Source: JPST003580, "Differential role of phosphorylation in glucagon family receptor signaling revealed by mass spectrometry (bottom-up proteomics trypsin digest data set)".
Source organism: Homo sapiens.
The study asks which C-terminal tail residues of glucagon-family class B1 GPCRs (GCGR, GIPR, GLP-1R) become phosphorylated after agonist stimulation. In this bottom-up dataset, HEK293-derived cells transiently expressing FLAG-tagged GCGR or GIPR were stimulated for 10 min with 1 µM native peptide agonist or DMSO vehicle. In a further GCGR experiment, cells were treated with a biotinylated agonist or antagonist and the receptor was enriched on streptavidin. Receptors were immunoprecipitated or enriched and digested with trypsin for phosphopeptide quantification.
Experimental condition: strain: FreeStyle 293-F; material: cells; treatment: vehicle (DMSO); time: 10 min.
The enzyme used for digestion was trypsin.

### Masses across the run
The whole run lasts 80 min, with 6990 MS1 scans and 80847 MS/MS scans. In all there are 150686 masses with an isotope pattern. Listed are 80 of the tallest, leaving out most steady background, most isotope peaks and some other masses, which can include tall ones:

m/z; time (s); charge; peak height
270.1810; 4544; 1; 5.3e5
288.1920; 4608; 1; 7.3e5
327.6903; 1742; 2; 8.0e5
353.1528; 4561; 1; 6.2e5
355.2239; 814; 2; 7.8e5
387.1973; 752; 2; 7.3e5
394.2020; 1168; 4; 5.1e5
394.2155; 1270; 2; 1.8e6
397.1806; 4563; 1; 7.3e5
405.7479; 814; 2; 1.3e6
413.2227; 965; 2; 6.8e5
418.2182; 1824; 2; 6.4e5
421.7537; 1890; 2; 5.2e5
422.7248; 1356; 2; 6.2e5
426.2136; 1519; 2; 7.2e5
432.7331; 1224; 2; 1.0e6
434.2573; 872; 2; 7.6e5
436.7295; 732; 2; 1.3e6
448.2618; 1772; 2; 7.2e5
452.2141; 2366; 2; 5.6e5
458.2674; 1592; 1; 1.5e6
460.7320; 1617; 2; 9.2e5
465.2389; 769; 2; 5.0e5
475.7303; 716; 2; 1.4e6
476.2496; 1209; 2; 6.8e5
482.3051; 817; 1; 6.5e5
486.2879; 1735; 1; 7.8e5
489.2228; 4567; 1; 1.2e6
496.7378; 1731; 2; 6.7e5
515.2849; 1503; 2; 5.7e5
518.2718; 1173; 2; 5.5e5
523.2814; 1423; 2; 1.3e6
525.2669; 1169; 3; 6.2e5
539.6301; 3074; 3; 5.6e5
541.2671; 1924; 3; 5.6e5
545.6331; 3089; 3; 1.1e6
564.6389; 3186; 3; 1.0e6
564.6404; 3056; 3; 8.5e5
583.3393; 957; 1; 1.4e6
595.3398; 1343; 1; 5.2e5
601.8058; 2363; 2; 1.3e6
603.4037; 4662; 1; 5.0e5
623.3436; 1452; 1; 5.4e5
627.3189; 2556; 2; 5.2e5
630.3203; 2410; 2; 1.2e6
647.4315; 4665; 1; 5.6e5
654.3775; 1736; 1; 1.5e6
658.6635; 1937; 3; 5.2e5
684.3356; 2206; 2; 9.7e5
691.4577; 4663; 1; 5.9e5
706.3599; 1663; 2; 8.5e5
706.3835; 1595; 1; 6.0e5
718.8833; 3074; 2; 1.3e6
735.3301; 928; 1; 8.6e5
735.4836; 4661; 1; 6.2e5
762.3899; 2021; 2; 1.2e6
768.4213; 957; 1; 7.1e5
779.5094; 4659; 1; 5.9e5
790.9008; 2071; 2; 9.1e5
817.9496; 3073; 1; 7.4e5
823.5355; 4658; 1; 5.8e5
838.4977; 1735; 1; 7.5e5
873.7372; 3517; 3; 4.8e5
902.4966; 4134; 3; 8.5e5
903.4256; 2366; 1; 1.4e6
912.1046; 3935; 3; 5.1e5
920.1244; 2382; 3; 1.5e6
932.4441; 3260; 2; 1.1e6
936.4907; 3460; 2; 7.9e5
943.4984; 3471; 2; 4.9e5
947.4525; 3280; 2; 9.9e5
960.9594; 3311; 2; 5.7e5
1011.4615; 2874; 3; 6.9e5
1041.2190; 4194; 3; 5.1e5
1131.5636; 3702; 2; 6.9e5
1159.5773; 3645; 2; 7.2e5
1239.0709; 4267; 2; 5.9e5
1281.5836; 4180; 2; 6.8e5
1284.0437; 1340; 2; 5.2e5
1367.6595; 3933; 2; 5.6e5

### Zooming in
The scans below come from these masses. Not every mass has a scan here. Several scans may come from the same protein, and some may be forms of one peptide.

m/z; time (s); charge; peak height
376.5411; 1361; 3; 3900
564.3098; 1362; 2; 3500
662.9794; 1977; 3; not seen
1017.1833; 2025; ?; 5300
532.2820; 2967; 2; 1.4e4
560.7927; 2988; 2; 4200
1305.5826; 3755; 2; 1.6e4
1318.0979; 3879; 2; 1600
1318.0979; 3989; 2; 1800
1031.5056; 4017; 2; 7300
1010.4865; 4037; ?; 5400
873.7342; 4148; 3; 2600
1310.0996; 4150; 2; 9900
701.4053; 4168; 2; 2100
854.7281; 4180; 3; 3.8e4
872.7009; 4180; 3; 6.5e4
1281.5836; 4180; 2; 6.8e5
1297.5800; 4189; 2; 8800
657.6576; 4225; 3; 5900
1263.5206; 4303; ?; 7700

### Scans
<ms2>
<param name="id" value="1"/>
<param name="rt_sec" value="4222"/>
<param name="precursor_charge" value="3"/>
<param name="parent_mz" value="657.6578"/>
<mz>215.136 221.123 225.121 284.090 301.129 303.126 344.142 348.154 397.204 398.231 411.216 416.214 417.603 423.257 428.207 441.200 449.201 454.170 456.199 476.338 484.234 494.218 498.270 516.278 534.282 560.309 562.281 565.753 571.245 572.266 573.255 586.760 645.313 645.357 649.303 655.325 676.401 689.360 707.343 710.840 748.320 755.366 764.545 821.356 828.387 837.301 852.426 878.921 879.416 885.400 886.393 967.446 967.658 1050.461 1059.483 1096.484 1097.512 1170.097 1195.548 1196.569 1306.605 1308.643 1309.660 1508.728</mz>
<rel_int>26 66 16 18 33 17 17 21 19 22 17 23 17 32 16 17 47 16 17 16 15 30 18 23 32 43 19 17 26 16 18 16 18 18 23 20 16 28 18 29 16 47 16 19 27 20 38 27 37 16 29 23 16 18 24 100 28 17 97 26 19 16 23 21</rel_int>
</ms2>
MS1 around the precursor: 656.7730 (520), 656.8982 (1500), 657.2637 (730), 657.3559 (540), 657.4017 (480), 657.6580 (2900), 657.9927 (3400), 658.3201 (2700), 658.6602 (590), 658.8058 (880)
Peptide matches:
1. TLTFAELVEDYEHYIK (near certain)
What each peak is: b2+ at 215.136, int VED at 344.142, int FAE at 348.154, y3+ at 423.257, int TFAE at 449.201, y7++ at 484.234, b5-H2O+ at 516.278, b5+ at 534.282, y4+ at 560.309, b6-H2O+ at 645.313, y5+ at 689.360, y11-NH3++ at 710.840, y13++ at 828.387, y6+ at 852.426, y14++ at 878.921, y14++ 13C at 879.416, y7+ at 967.446, y8+ at 1096.484, y9+ at 1195.548, y10+ at 1308.643, y12+ at 1508.728

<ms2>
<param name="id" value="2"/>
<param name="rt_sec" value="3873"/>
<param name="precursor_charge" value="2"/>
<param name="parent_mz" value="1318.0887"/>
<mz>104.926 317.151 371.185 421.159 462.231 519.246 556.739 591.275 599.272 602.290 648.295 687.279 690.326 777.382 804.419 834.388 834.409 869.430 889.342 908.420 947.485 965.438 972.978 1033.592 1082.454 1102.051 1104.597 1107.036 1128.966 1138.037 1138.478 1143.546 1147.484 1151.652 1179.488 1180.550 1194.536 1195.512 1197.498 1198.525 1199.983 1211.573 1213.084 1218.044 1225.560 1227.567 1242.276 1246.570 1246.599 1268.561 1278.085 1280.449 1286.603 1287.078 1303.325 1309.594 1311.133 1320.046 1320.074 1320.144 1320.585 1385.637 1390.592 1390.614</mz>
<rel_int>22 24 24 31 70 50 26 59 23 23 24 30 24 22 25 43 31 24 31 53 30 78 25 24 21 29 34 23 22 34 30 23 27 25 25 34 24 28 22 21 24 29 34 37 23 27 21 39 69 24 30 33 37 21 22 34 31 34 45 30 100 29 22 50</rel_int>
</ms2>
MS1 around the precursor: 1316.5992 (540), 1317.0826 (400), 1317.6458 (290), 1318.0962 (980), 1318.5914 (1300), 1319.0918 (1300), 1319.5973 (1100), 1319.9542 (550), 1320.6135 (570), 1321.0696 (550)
Peptide matches: unassigned

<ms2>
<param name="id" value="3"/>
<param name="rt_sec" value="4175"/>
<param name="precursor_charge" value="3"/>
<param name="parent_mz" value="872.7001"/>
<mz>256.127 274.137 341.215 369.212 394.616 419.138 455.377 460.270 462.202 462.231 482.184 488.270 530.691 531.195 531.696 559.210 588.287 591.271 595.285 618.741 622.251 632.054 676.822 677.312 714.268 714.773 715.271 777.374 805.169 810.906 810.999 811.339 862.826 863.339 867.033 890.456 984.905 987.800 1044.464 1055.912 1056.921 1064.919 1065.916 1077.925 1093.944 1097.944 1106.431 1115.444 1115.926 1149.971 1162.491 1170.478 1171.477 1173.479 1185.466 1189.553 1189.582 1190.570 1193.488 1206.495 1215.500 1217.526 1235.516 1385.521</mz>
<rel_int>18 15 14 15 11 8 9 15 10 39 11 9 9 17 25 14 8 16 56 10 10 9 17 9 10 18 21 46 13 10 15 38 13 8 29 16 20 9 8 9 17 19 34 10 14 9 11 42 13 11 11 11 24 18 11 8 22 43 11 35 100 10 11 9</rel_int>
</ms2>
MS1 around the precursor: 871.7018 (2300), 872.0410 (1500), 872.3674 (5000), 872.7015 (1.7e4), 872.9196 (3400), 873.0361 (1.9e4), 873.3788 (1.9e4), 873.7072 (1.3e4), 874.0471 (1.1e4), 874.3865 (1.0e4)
Peptide matches: not identified

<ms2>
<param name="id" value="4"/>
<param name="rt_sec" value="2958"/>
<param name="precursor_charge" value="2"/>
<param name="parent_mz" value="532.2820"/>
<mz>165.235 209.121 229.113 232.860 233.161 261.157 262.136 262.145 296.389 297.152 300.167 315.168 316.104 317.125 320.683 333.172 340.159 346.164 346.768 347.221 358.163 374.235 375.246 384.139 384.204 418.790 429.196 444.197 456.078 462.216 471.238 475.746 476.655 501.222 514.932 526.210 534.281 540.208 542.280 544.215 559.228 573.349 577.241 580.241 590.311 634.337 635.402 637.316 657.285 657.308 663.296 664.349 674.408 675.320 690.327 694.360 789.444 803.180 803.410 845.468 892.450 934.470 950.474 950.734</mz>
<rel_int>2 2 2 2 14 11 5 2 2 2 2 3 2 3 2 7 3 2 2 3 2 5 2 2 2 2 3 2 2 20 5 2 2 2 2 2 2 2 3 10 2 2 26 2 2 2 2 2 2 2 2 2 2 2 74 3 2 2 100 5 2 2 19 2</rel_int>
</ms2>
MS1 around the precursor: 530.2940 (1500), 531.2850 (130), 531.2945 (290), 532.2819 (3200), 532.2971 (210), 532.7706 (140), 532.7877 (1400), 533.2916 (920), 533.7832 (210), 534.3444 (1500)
Peptide matches:
1. LFILDEADK (near certain)
What each peak is: a2+ at 233.161, b2+ at 261.157, y2+ at 262.136, y3-H2O+ at 315.168, y3+ at 333.172, b3+ at 374.235, int LDEA at 429.196, y4-H2O+ at 444.197, y4+ at 462.216, int ILDE at 471.238, y8++ at 475.746, y5-H2O+ at 559.228, y5+ at 577.241, y6+ at 690.327, y7+ at 803.410, y8+ at 950.474

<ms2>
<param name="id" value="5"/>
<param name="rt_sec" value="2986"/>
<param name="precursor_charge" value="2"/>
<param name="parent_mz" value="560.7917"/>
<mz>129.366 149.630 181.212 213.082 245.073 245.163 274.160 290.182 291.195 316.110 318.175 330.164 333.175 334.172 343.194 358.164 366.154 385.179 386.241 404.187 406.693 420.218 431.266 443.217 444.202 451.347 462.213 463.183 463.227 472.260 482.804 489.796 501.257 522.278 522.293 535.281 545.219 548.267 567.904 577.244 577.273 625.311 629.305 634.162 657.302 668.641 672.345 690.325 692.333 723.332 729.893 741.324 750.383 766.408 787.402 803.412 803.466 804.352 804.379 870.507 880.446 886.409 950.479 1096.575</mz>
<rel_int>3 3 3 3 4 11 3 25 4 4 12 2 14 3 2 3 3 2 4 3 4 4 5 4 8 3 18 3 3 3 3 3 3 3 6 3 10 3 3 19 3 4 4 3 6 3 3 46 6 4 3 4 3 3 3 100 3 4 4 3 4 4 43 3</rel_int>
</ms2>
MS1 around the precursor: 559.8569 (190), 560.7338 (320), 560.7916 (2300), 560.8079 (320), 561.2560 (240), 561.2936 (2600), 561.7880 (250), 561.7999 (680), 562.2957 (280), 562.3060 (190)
Against scan 4, this peptide measures about 57.02 Da heavier. The peaks in common include that scan's y3+, y4+, y5+, y6+, y7+ and y8+. Moved by the same mass: that scan's b2+ to 318.175, b3+ to 431.266.
Peptide matches:
1. [Carbamidomethyl]-LFILDEADK (very likely)
What each peak is: a2+ at 290.182, int DEA at 316.110, b2+ at 318.175, y3+ at 333.175, b3+ at 431.266, y4-H2O+ at 444.202, y4+ at 462.213, y5+ at 577.244, y6+ at 690.325, y7+ at 803.412, y8+ at 950.479

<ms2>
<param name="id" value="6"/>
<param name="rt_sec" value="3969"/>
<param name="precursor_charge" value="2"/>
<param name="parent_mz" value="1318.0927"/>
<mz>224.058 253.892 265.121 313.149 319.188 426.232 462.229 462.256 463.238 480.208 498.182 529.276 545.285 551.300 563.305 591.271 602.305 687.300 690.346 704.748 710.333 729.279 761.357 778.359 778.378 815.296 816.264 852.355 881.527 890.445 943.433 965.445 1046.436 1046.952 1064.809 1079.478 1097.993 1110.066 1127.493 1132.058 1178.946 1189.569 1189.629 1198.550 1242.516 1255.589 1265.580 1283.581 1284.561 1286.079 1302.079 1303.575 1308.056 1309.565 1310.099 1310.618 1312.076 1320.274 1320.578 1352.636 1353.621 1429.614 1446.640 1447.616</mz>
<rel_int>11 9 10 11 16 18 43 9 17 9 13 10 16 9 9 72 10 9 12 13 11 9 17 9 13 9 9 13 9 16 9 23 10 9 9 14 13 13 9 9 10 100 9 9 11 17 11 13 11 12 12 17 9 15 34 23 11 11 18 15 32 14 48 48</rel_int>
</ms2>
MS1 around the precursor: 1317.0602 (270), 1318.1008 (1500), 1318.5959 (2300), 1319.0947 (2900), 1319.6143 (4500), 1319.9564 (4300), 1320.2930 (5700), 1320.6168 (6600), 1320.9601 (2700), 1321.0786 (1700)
Peptide matches:
1. [Carbamidomethyl]-SVSLTC[Carbamidomethyl]M[Oxidation]INGFYPSDISVEWEK (toss-up)
What each peak is: b3-H2O+ at 313.149, b4-H2O+ at 426.232, y3+ at 462.229, b5+ at 545.285, y4+ at 591.271, b6-H2O+ at 687.300, y5+ at 690.346, b7+ at 852.355, y7+ at 890.445, b8+ at 965.445, b9+ at 1079.478, y10+ at 1189.569, b11-H2O+ at 1265.580, b11+ at 1283.581, y11+ at 1352.636, b12-NH3+ at 1429.614, b12+ at 1446.640

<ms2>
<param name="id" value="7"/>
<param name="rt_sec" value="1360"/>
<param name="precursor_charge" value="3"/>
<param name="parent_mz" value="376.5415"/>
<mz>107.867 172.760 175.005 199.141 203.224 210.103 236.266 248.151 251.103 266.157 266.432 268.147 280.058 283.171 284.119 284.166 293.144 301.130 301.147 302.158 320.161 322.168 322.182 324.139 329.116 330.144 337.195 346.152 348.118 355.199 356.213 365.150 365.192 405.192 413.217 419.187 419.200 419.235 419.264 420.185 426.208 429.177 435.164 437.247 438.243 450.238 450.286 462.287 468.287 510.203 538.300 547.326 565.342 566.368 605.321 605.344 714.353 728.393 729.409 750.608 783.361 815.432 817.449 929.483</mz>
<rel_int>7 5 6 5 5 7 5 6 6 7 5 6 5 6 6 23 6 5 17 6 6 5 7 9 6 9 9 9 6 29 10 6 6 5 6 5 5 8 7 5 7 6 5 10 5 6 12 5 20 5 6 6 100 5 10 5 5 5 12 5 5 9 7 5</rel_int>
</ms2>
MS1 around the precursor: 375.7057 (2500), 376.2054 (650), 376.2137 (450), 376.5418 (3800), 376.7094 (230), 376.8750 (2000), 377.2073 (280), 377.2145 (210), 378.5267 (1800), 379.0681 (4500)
Peptide matches:
1. VVNSYPLAHK (very likely)
What each peak is: b2+ at 199.141, y2-H2O+ at 266.157, y5++ at 283.171, y2+ at 284.166, int VNS at 301.147, int LAH at 322.182, y3-H2O+ at 337.195, y3+ at 355.199, int PLAH at 419.235, y4+ at 468.287, y5+ at 565.342, y6+ at 728.393, y7+ at 815.432, y8+ at 929.483

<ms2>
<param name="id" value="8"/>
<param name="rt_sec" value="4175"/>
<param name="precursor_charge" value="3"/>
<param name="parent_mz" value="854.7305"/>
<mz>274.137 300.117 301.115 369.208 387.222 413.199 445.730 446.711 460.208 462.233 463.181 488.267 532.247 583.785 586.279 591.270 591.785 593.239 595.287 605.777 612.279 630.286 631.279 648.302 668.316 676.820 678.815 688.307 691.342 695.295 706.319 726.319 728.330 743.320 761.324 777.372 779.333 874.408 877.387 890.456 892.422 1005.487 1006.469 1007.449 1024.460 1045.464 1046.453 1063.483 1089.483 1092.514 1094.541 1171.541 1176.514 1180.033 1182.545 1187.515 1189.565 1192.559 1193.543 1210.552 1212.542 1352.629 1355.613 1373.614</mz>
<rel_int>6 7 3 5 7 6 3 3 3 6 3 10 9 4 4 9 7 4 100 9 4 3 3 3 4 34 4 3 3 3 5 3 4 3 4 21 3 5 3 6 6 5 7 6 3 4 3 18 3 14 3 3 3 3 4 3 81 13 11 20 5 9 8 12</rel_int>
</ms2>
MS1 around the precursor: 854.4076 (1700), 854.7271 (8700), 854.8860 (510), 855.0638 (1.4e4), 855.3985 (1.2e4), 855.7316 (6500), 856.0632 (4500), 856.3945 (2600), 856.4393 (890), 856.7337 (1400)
Peptide matches:
1. SVSLTC[Carbamidomethyl]MINGFYPSDISVEWEK (near certain)
What each peak is: b3+ at 274.137, int PSD at 300.117, b4-H2O+ at 369.208, b4+ at 387.222, int PSDI at 413.199, y7++ at 445.730, y3+ at 462.233, int YPSD at 463.181, b5+ at 488.267, y10-H2O++ at 586.279, y4+ at 591.270, y10++ at 595.287, b6-H2O+ at 630.286, b6+ at 648.302, y11++ at 676.820, b7-H2O+ at 761.324, y6+ at 777.372, b7+ at 779.333, b8-H2O+ at 874.408, y7+ at 890.456, b8+ at 892.422, y8+ at 1005.487, b9+ at 1006.469, b10-H2O+ at 1045.464, b10-NH3+ at 1046.453, b10+ at 1063.483, y9+ at 1092.514, y10-H2O+ at 1171.541, y20-NH3++ at 1180.033, y10+ at 1189.565, b11+ at 1210.552, y11+ at 1352.629, b12-H2O+ at 1355.613, b12+ at 1373.614

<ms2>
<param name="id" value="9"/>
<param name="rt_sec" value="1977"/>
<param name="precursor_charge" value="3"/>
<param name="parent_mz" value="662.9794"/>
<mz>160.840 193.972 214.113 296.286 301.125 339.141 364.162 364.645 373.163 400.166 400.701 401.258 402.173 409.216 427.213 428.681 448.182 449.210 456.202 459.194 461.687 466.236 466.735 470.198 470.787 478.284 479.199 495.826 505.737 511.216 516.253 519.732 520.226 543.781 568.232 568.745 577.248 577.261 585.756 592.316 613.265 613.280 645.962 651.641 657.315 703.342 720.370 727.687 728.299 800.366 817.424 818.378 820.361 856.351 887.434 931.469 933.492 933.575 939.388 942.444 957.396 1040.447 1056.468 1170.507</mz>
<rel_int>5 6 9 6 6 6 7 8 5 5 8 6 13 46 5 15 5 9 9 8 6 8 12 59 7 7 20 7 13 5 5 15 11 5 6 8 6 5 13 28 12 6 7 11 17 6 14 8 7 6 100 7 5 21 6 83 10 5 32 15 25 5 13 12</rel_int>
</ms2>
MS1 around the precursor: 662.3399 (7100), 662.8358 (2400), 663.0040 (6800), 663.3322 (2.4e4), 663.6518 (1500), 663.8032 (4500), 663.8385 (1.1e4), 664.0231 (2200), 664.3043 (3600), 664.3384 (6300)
Peptide matches:
1. HYTGPGDQTVNPQNGFVR (near certain)
What each peak is: b2+ at 301.125, b7++ at 364.645, y7-NH3++ at 400.701, b3+ at 402.173, y7++ at 409.216, b8++ at 428.681, b4+ at 459.194, y8++ at 466.236, b9-H2O++ at 470.198, b9++ at 479.199, b10-H2O++ at 519.732, b10-NH3++ at 520.226, b11-NH3++ at 577.248, b11++ at 585.756, y5+ at 592.316, b6+ at 613.265, y6-NH3+ at 703.342, y6+ at 720.370, b7+ at 728.299, y7+ at 817.424, b8+ at 856.351, y8+ at 931.469, b9-H2O+ at 939.388, b9+ at 957.396, b10+ at 1056.468, b11+ at 1170.507

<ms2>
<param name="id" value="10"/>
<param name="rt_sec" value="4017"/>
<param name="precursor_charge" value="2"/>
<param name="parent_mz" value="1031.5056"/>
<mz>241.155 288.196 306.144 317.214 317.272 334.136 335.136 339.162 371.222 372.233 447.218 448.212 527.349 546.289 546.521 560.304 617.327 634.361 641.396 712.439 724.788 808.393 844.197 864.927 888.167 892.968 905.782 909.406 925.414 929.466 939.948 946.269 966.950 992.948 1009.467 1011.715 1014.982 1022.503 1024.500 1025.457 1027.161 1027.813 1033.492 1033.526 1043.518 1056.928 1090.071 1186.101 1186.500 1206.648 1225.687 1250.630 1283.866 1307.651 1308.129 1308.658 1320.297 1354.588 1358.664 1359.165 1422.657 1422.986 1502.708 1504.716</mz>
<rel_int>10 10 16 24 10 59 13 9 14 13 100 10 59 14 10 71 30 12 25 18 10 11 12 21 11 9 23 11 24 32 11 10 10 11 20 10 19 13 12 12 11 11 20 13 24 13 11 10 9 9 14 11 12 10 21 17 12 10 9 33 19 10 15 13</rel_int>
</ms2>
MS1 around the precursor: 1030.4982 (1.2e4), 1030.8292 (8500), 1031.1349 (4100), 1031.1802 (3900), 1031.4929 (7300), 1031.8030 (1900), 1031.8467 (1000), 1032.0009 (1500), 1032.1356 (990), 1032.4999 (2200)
Peptide matches:
1. [Carbamidomethyl]-FELLGC[Carbamidomethyl]ELNGC[Carbamidomethyl]ANPLGLK (very likely)
What each peak is: a2+ at 306.144, y3+ at 317.214, b2+ at 334.136, b3+ at 447.218, y5+ at 527.349, b4+ at 560.304, b5+ at 617.327, y6+ at 641.396, y7+ at 712.439, y15++ at 808.393, y16++ at 864.927, y17++ at 929.466, parent-H2O++ at 1022.503, y10+ at 1043.518, y14+ at 1502.708

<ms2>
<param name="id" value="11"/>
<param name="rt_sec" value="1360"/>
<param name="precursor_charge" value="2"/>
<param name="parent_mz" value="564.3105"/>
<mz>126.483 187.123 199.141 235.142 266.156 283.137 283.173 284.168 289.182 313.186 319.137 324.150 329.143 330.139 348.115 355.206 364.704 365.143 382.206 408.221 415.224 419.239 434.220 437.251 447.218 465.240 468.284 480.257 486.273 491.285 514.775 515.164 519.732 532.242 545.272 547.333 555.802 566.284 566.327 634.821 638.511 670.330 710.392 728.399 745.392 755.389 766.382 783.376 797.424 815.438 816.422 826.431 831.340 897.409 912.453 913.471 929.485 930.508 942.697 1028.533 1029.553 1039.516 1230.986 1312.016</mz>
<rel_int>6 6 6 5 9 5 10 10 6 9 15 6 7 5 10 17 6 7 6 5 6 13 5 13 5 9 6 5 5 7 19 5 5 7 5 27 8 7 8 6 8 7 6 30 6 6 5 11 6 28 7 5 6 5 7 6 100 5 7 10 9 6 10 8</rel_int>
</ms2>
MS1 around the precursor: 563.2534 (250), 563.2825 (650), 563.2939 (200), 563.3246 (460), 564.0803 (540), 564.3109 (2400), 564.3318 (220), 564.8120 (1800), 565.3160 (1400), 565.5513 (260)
The same neutral mass as scan 7, at another charge and at about the same time. The peaks in common include that scan's b2+, y2+, y3+, y4+, y5++, y6+, y7+ and y8+.
Peptide matches:
1. VVNSYPLAHK (near certain)
What each peak is: b2+ at 199.141, y2-H2O+ at 266.156, y5++ at 283.173, y2+ at 284.168, b3+ at 313.186, y3+ at 355.206, y6++ at 364.704, int NSY at 365.143, b4-H2O+ at 382.206, y7++ at 408.221, int PLAH at 419.239, y8++ at 465.240, y4+ at 468.284, y9++ at 514.775, b5-H2O+ at 545.272, parent-NH3++ at 555.802, y6+ at 728.399, b7-H2O+ at 755.389, y7-H2O+ at 797.424, y7+ at 815.438, b8-H2O+ at 826.431, y8-NH3+ at 912.453, y8+ at 929.485, y9+ at 1028.533

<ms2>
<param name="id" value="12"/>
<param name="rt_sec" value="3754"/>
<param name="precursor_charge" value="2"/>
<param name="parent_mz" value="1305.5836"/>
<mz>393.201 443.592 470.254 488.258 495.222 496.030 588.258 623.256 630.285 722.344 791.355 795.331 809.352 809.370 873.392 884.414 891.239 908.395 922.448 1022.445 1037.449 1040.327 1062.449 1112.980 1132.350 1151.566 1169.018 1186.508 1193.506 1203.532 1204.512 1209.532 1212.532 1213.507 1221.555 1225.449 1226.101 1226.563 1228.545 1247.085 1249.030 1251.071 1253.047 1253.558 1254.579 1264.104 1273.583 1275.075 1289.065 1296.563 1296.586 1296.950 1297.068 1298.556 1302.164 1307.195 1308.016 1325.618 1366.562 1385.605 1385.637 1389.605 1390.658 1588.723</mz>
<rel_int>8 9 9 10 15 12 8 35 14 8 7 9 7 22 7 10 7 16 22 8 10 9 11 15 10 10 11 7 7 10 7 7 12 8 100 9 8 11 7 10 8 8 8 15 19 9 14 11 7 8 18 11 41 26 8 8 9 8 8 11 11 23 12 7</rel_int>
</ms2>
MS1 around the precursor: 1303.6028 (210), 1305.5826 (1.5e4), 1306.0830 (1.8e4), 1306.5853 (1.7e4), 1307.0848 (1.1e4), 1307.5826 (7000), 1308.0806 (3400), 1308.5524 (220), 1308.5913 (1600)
Peptide matches:
1. SVSLTC[Carbamidomethyl]M[Oxidation]INGFYPSDISVEW[Dioxidation]EK (long shot)
What each peak is: b5-H2O+ at 470.254, int FYPS at 495.222, y4+ at 623.256, b6-H2O+ at 630.285, y5+ at 722.344, y6-H2O+ at 791.355, b7+ at 795.331, y6+ at 809.370, y7+ at 922.448, b9+ at 1022.445, b10-NH3+ at 1062.449, y19++ at 1169.018, y10-H2O+ at 1203.532, y10-NH3+ at 1204.512, b11-NH3+ at 1209.532, y20++ at 1212.532, y10+ at 1221.555, b11+ at 1226.563, y21-H2O++ at 1253.047, y21-NH3++ at 1253.558, parent-CH4SO++ at 1273.583, parent-H2O++ at 1296.586, parent-NH3++ at 1297.068, b12-CH4SO+ at 1325.618, b12+ at 1389.605, y13+ at 1588.723

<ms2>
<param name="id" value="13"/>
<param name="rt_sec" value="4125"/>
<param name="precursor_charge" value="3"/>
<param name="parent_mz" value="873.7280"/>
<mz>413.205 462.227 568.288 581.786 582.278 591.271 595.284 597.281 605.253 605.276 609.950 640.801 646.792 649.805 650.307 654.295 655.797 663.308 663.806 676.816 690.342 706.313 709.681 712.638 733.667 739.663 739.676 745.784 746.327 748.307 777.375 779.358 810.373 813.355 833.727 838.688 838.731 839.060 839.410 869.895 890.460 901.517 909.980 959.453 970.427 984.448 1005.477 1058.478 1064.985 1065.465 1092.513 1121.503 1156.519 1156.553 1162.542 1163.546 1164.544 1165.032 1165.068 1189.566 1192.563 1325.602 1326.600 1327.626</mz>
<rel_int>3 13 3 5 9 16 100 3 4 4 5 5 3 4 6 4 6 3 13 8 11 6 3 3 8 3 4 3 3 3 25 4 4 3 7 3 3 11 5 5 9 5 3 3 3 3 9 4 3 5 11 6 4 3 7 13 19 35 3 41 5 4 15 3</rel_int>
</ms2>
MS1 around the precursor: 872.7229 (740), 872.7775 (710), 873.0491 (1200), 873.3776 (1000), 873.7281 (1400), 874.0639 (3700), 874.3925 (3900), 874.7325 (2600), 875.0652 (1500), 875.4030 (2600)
Peptide matches:
1. [Carbamidomethyl]-SVSLTC[Carbamidomethyl]MINGFYPSDISVEWEK (long shot)
2. SVSLTC[Carbamidomethyl]M[Carbamidomethyl]INGFYPSDISVEWEK (long shot)
The fragments leave the site open.
What each peak is (best match): y3+ at 462.227, y4+ at 591.271, y10++ at 595.284, y11++ at 676.816, y5+ at 690.342, y6+ at 777.375, y7+ at 890.460, y8+ at 1005.477, y9+ at 1092.513, y10+ at 1189.566

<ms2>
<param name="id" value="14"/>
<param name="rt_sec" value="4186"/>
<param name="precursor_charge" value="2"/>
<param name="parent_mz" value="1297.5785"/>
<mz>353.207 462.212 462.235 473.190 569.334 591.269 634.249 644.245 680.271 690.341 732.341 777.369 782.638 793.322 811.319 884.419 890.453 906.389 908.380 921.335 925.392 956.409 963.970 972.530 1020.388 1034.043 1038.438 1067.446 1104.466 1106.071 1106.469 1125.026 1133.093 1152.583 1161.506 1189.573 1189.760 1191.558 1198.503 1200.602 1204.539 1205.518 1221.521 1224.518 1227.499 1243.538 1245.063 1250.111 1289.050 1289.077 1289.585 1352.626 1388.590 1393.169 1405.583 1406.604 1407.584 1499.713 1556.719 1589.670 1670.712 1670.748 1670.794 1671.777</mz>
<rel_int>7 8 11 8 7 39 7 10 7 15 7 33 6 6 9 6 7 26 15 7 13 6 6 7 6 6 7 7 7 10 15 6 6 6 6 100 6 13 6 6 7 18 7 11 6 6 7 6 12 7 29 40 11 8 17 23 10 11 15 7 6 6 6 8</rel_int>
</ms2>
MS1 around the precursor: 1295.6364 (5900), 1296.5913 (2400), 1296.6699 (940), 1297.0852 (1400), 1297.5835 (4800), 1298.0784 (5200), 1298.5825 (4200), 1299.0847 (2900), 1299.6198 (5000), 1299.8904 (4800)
Against scan 8, the neutral mass is about 31.97 Da heavier. Shared peaks include scan 8's y3+, y4+, y6+, y7+, y10+ and y11+. Moved by the same mass: scan 8's b7+ to 811.319, b9+ to 1038.438, b12+ to 1405.583.
Peptide matches:
1. SVSLTC[Carbamidomethyl]M[Dioxidation]INGFYPSDISVEWEK (very likely)
What each peak is: y3+ at 462.235, y4+ at 591.269, y5+ at 690.341, y6+ at 777.369, b7-H2O+ at 793.322, b7+ at 811.319, y7+ at 890.453, b8-H2O+ at 906.389, b9+ at 1038.438, y18++ at 1104.466, y10+ at 1189.573, y20++ at 1204.539, b11-H2O+ at 1224.518, y21-H2O++ at 1245.063, parent-NH3++ at 1289.077, y11+ at 1352.626, b12-NH3+ at 1388.590, b12+ at 1405.583, y12+ at 1499.713, y13+ at 1556.719, b14+ at 1589.670, y14+ at 1670.748

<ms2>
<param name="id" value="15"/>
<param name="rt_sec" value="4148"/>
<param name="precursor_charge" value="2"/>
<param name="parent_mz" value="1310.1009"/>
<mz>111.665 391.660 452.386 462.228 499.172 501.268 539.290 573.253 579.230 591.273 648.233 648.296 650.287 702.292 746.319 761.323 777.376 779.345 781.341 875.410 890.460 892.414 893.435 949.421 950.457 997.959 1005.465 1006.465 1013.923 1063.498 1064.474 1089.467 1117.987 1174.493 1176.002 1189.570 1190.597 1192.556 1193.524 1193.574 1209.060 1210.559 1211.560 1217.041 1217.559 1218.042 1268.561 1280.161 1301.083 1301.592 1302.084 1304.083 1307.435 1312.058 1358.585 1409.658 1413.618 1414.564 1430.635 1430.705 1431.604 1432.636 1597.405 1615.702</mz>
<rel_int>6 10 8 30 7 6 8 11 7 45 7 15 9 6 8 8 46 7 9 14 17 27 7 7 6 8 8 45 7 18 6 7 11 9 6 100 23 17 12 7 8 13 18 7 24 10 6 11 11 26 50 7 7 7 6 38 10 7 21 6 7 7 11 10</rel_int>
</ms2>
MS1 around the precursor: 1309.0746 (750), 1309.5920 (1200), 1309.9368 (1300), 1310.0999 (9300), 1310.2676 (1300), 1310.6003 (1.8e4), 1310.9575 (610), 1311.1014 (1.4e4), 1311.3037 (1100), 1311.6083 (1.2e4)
Peptide matches: unknown

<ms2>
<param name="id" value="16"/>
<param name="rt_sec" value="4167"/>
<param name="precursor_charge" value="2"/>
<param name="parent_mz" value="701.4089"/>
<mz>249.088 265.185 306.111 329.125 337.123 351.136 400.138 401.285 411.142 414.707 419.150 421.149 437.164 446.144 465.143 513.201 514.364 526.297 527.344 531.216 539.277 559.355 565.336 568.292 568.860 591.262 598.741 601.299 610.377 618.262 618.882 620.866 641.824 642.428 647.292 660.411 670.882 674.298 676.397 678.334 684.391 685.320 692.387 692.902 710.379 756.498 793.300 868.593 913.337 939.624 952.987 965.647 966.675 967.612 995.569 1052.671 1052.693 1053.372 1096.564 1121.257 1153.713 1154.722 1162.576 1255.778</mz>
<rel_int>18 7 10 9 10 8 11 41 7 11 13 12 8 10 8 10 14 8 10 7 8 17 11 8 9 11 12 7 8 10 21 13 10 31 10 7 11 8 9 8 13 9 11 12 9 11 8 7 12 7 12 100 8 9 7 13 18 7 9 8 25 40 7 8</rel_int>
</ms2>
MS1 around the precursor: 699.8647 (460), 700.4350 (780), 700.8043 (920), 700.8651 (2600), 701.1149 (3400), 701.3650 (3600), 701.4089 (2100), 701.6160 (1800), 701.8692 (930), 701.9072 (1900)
Peptide matches:
1. M[Oxidation]TTSPILQLLLR (near certain)
What each peak is: b2+ at 249.088, y3+ at 401.285, b4-H2O+ at 419.150, b4+ at 437.164, y4+ at 514.364, y10-NH3++ at 568.860, y11-H2O++ at 618.882, y5+ at 642.428, b6+ at 647.292, parent-NH3++ at 692.902, y7+ at 868.593, y8+ at 965.647, y9+ at 1052.693, y10+ at 1153.713

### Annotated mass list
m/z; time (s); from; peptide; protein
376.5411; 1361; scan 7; VVNSYPLAHK; DDX20
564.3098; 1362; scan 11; VVNSYPLAHK; DDX20
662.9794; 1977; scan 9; HYTGPGDQTVNPQNGFVR; DDX20
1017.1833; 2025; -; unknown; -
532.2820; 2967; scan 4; LFILDEADK; DDX20
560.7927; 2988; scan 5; [Carbamidomethyl]-LFILDEADK; DDX20
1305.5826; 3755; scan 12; SVSLTC[Carbamidomethyl]M[Oxidation]INGFYPSDISVEW[Dioxidation]EK (only a guess); -
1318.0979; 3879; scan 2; unknown; -
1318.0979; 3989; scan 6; [Carbamidomethyl]-SVSLTC[Carbamidomethyl]M[Oxidation]INGFYPSDISVEWEK (only a guess); -
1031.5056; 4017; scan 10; [Carbamidomethyl]-FELLGC[Carbamidomethyl]ELNGC[Carbamidomethyl]ANPLGLK; MFGE8
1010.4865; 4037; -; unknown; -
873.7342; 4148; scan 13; [Carbamidomethyl]-SVSLTC[Carbamidomethyl]MINGFYPSDISVEWEK (only a guess); -
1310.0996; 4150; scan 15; unknown; -
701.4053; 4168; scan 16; M[Oxidation]TTSPILQLLLR; GIPR
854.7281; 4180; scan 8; SVSLTC[Carbamidomethyl]MINGFYPSDISVEWEK; -
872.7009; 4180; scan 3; unknown; -
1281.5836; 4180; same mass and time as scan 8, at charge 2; SVSLTC[Carbamidomethyl]MINGFYPSDISVEWEK; -
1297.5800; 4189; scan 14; SVSLTC[Carbamidomethyl]M[Dioxidation]INGFYPSDISVEWEK; -
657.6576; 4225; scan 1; TLTFAELVEDYEHYIK; DDX20
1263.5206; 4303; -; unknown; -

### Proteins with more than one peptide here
- Scans 1, 4, 5, 7, 9 and 11: 4 peptides of Probable ATP-dependent RNA helicase DDX20 (DDX20, Q9UHI6). These scans cover residues 207-215, 282-291, 588-603 and 615-632 of its 824 residues.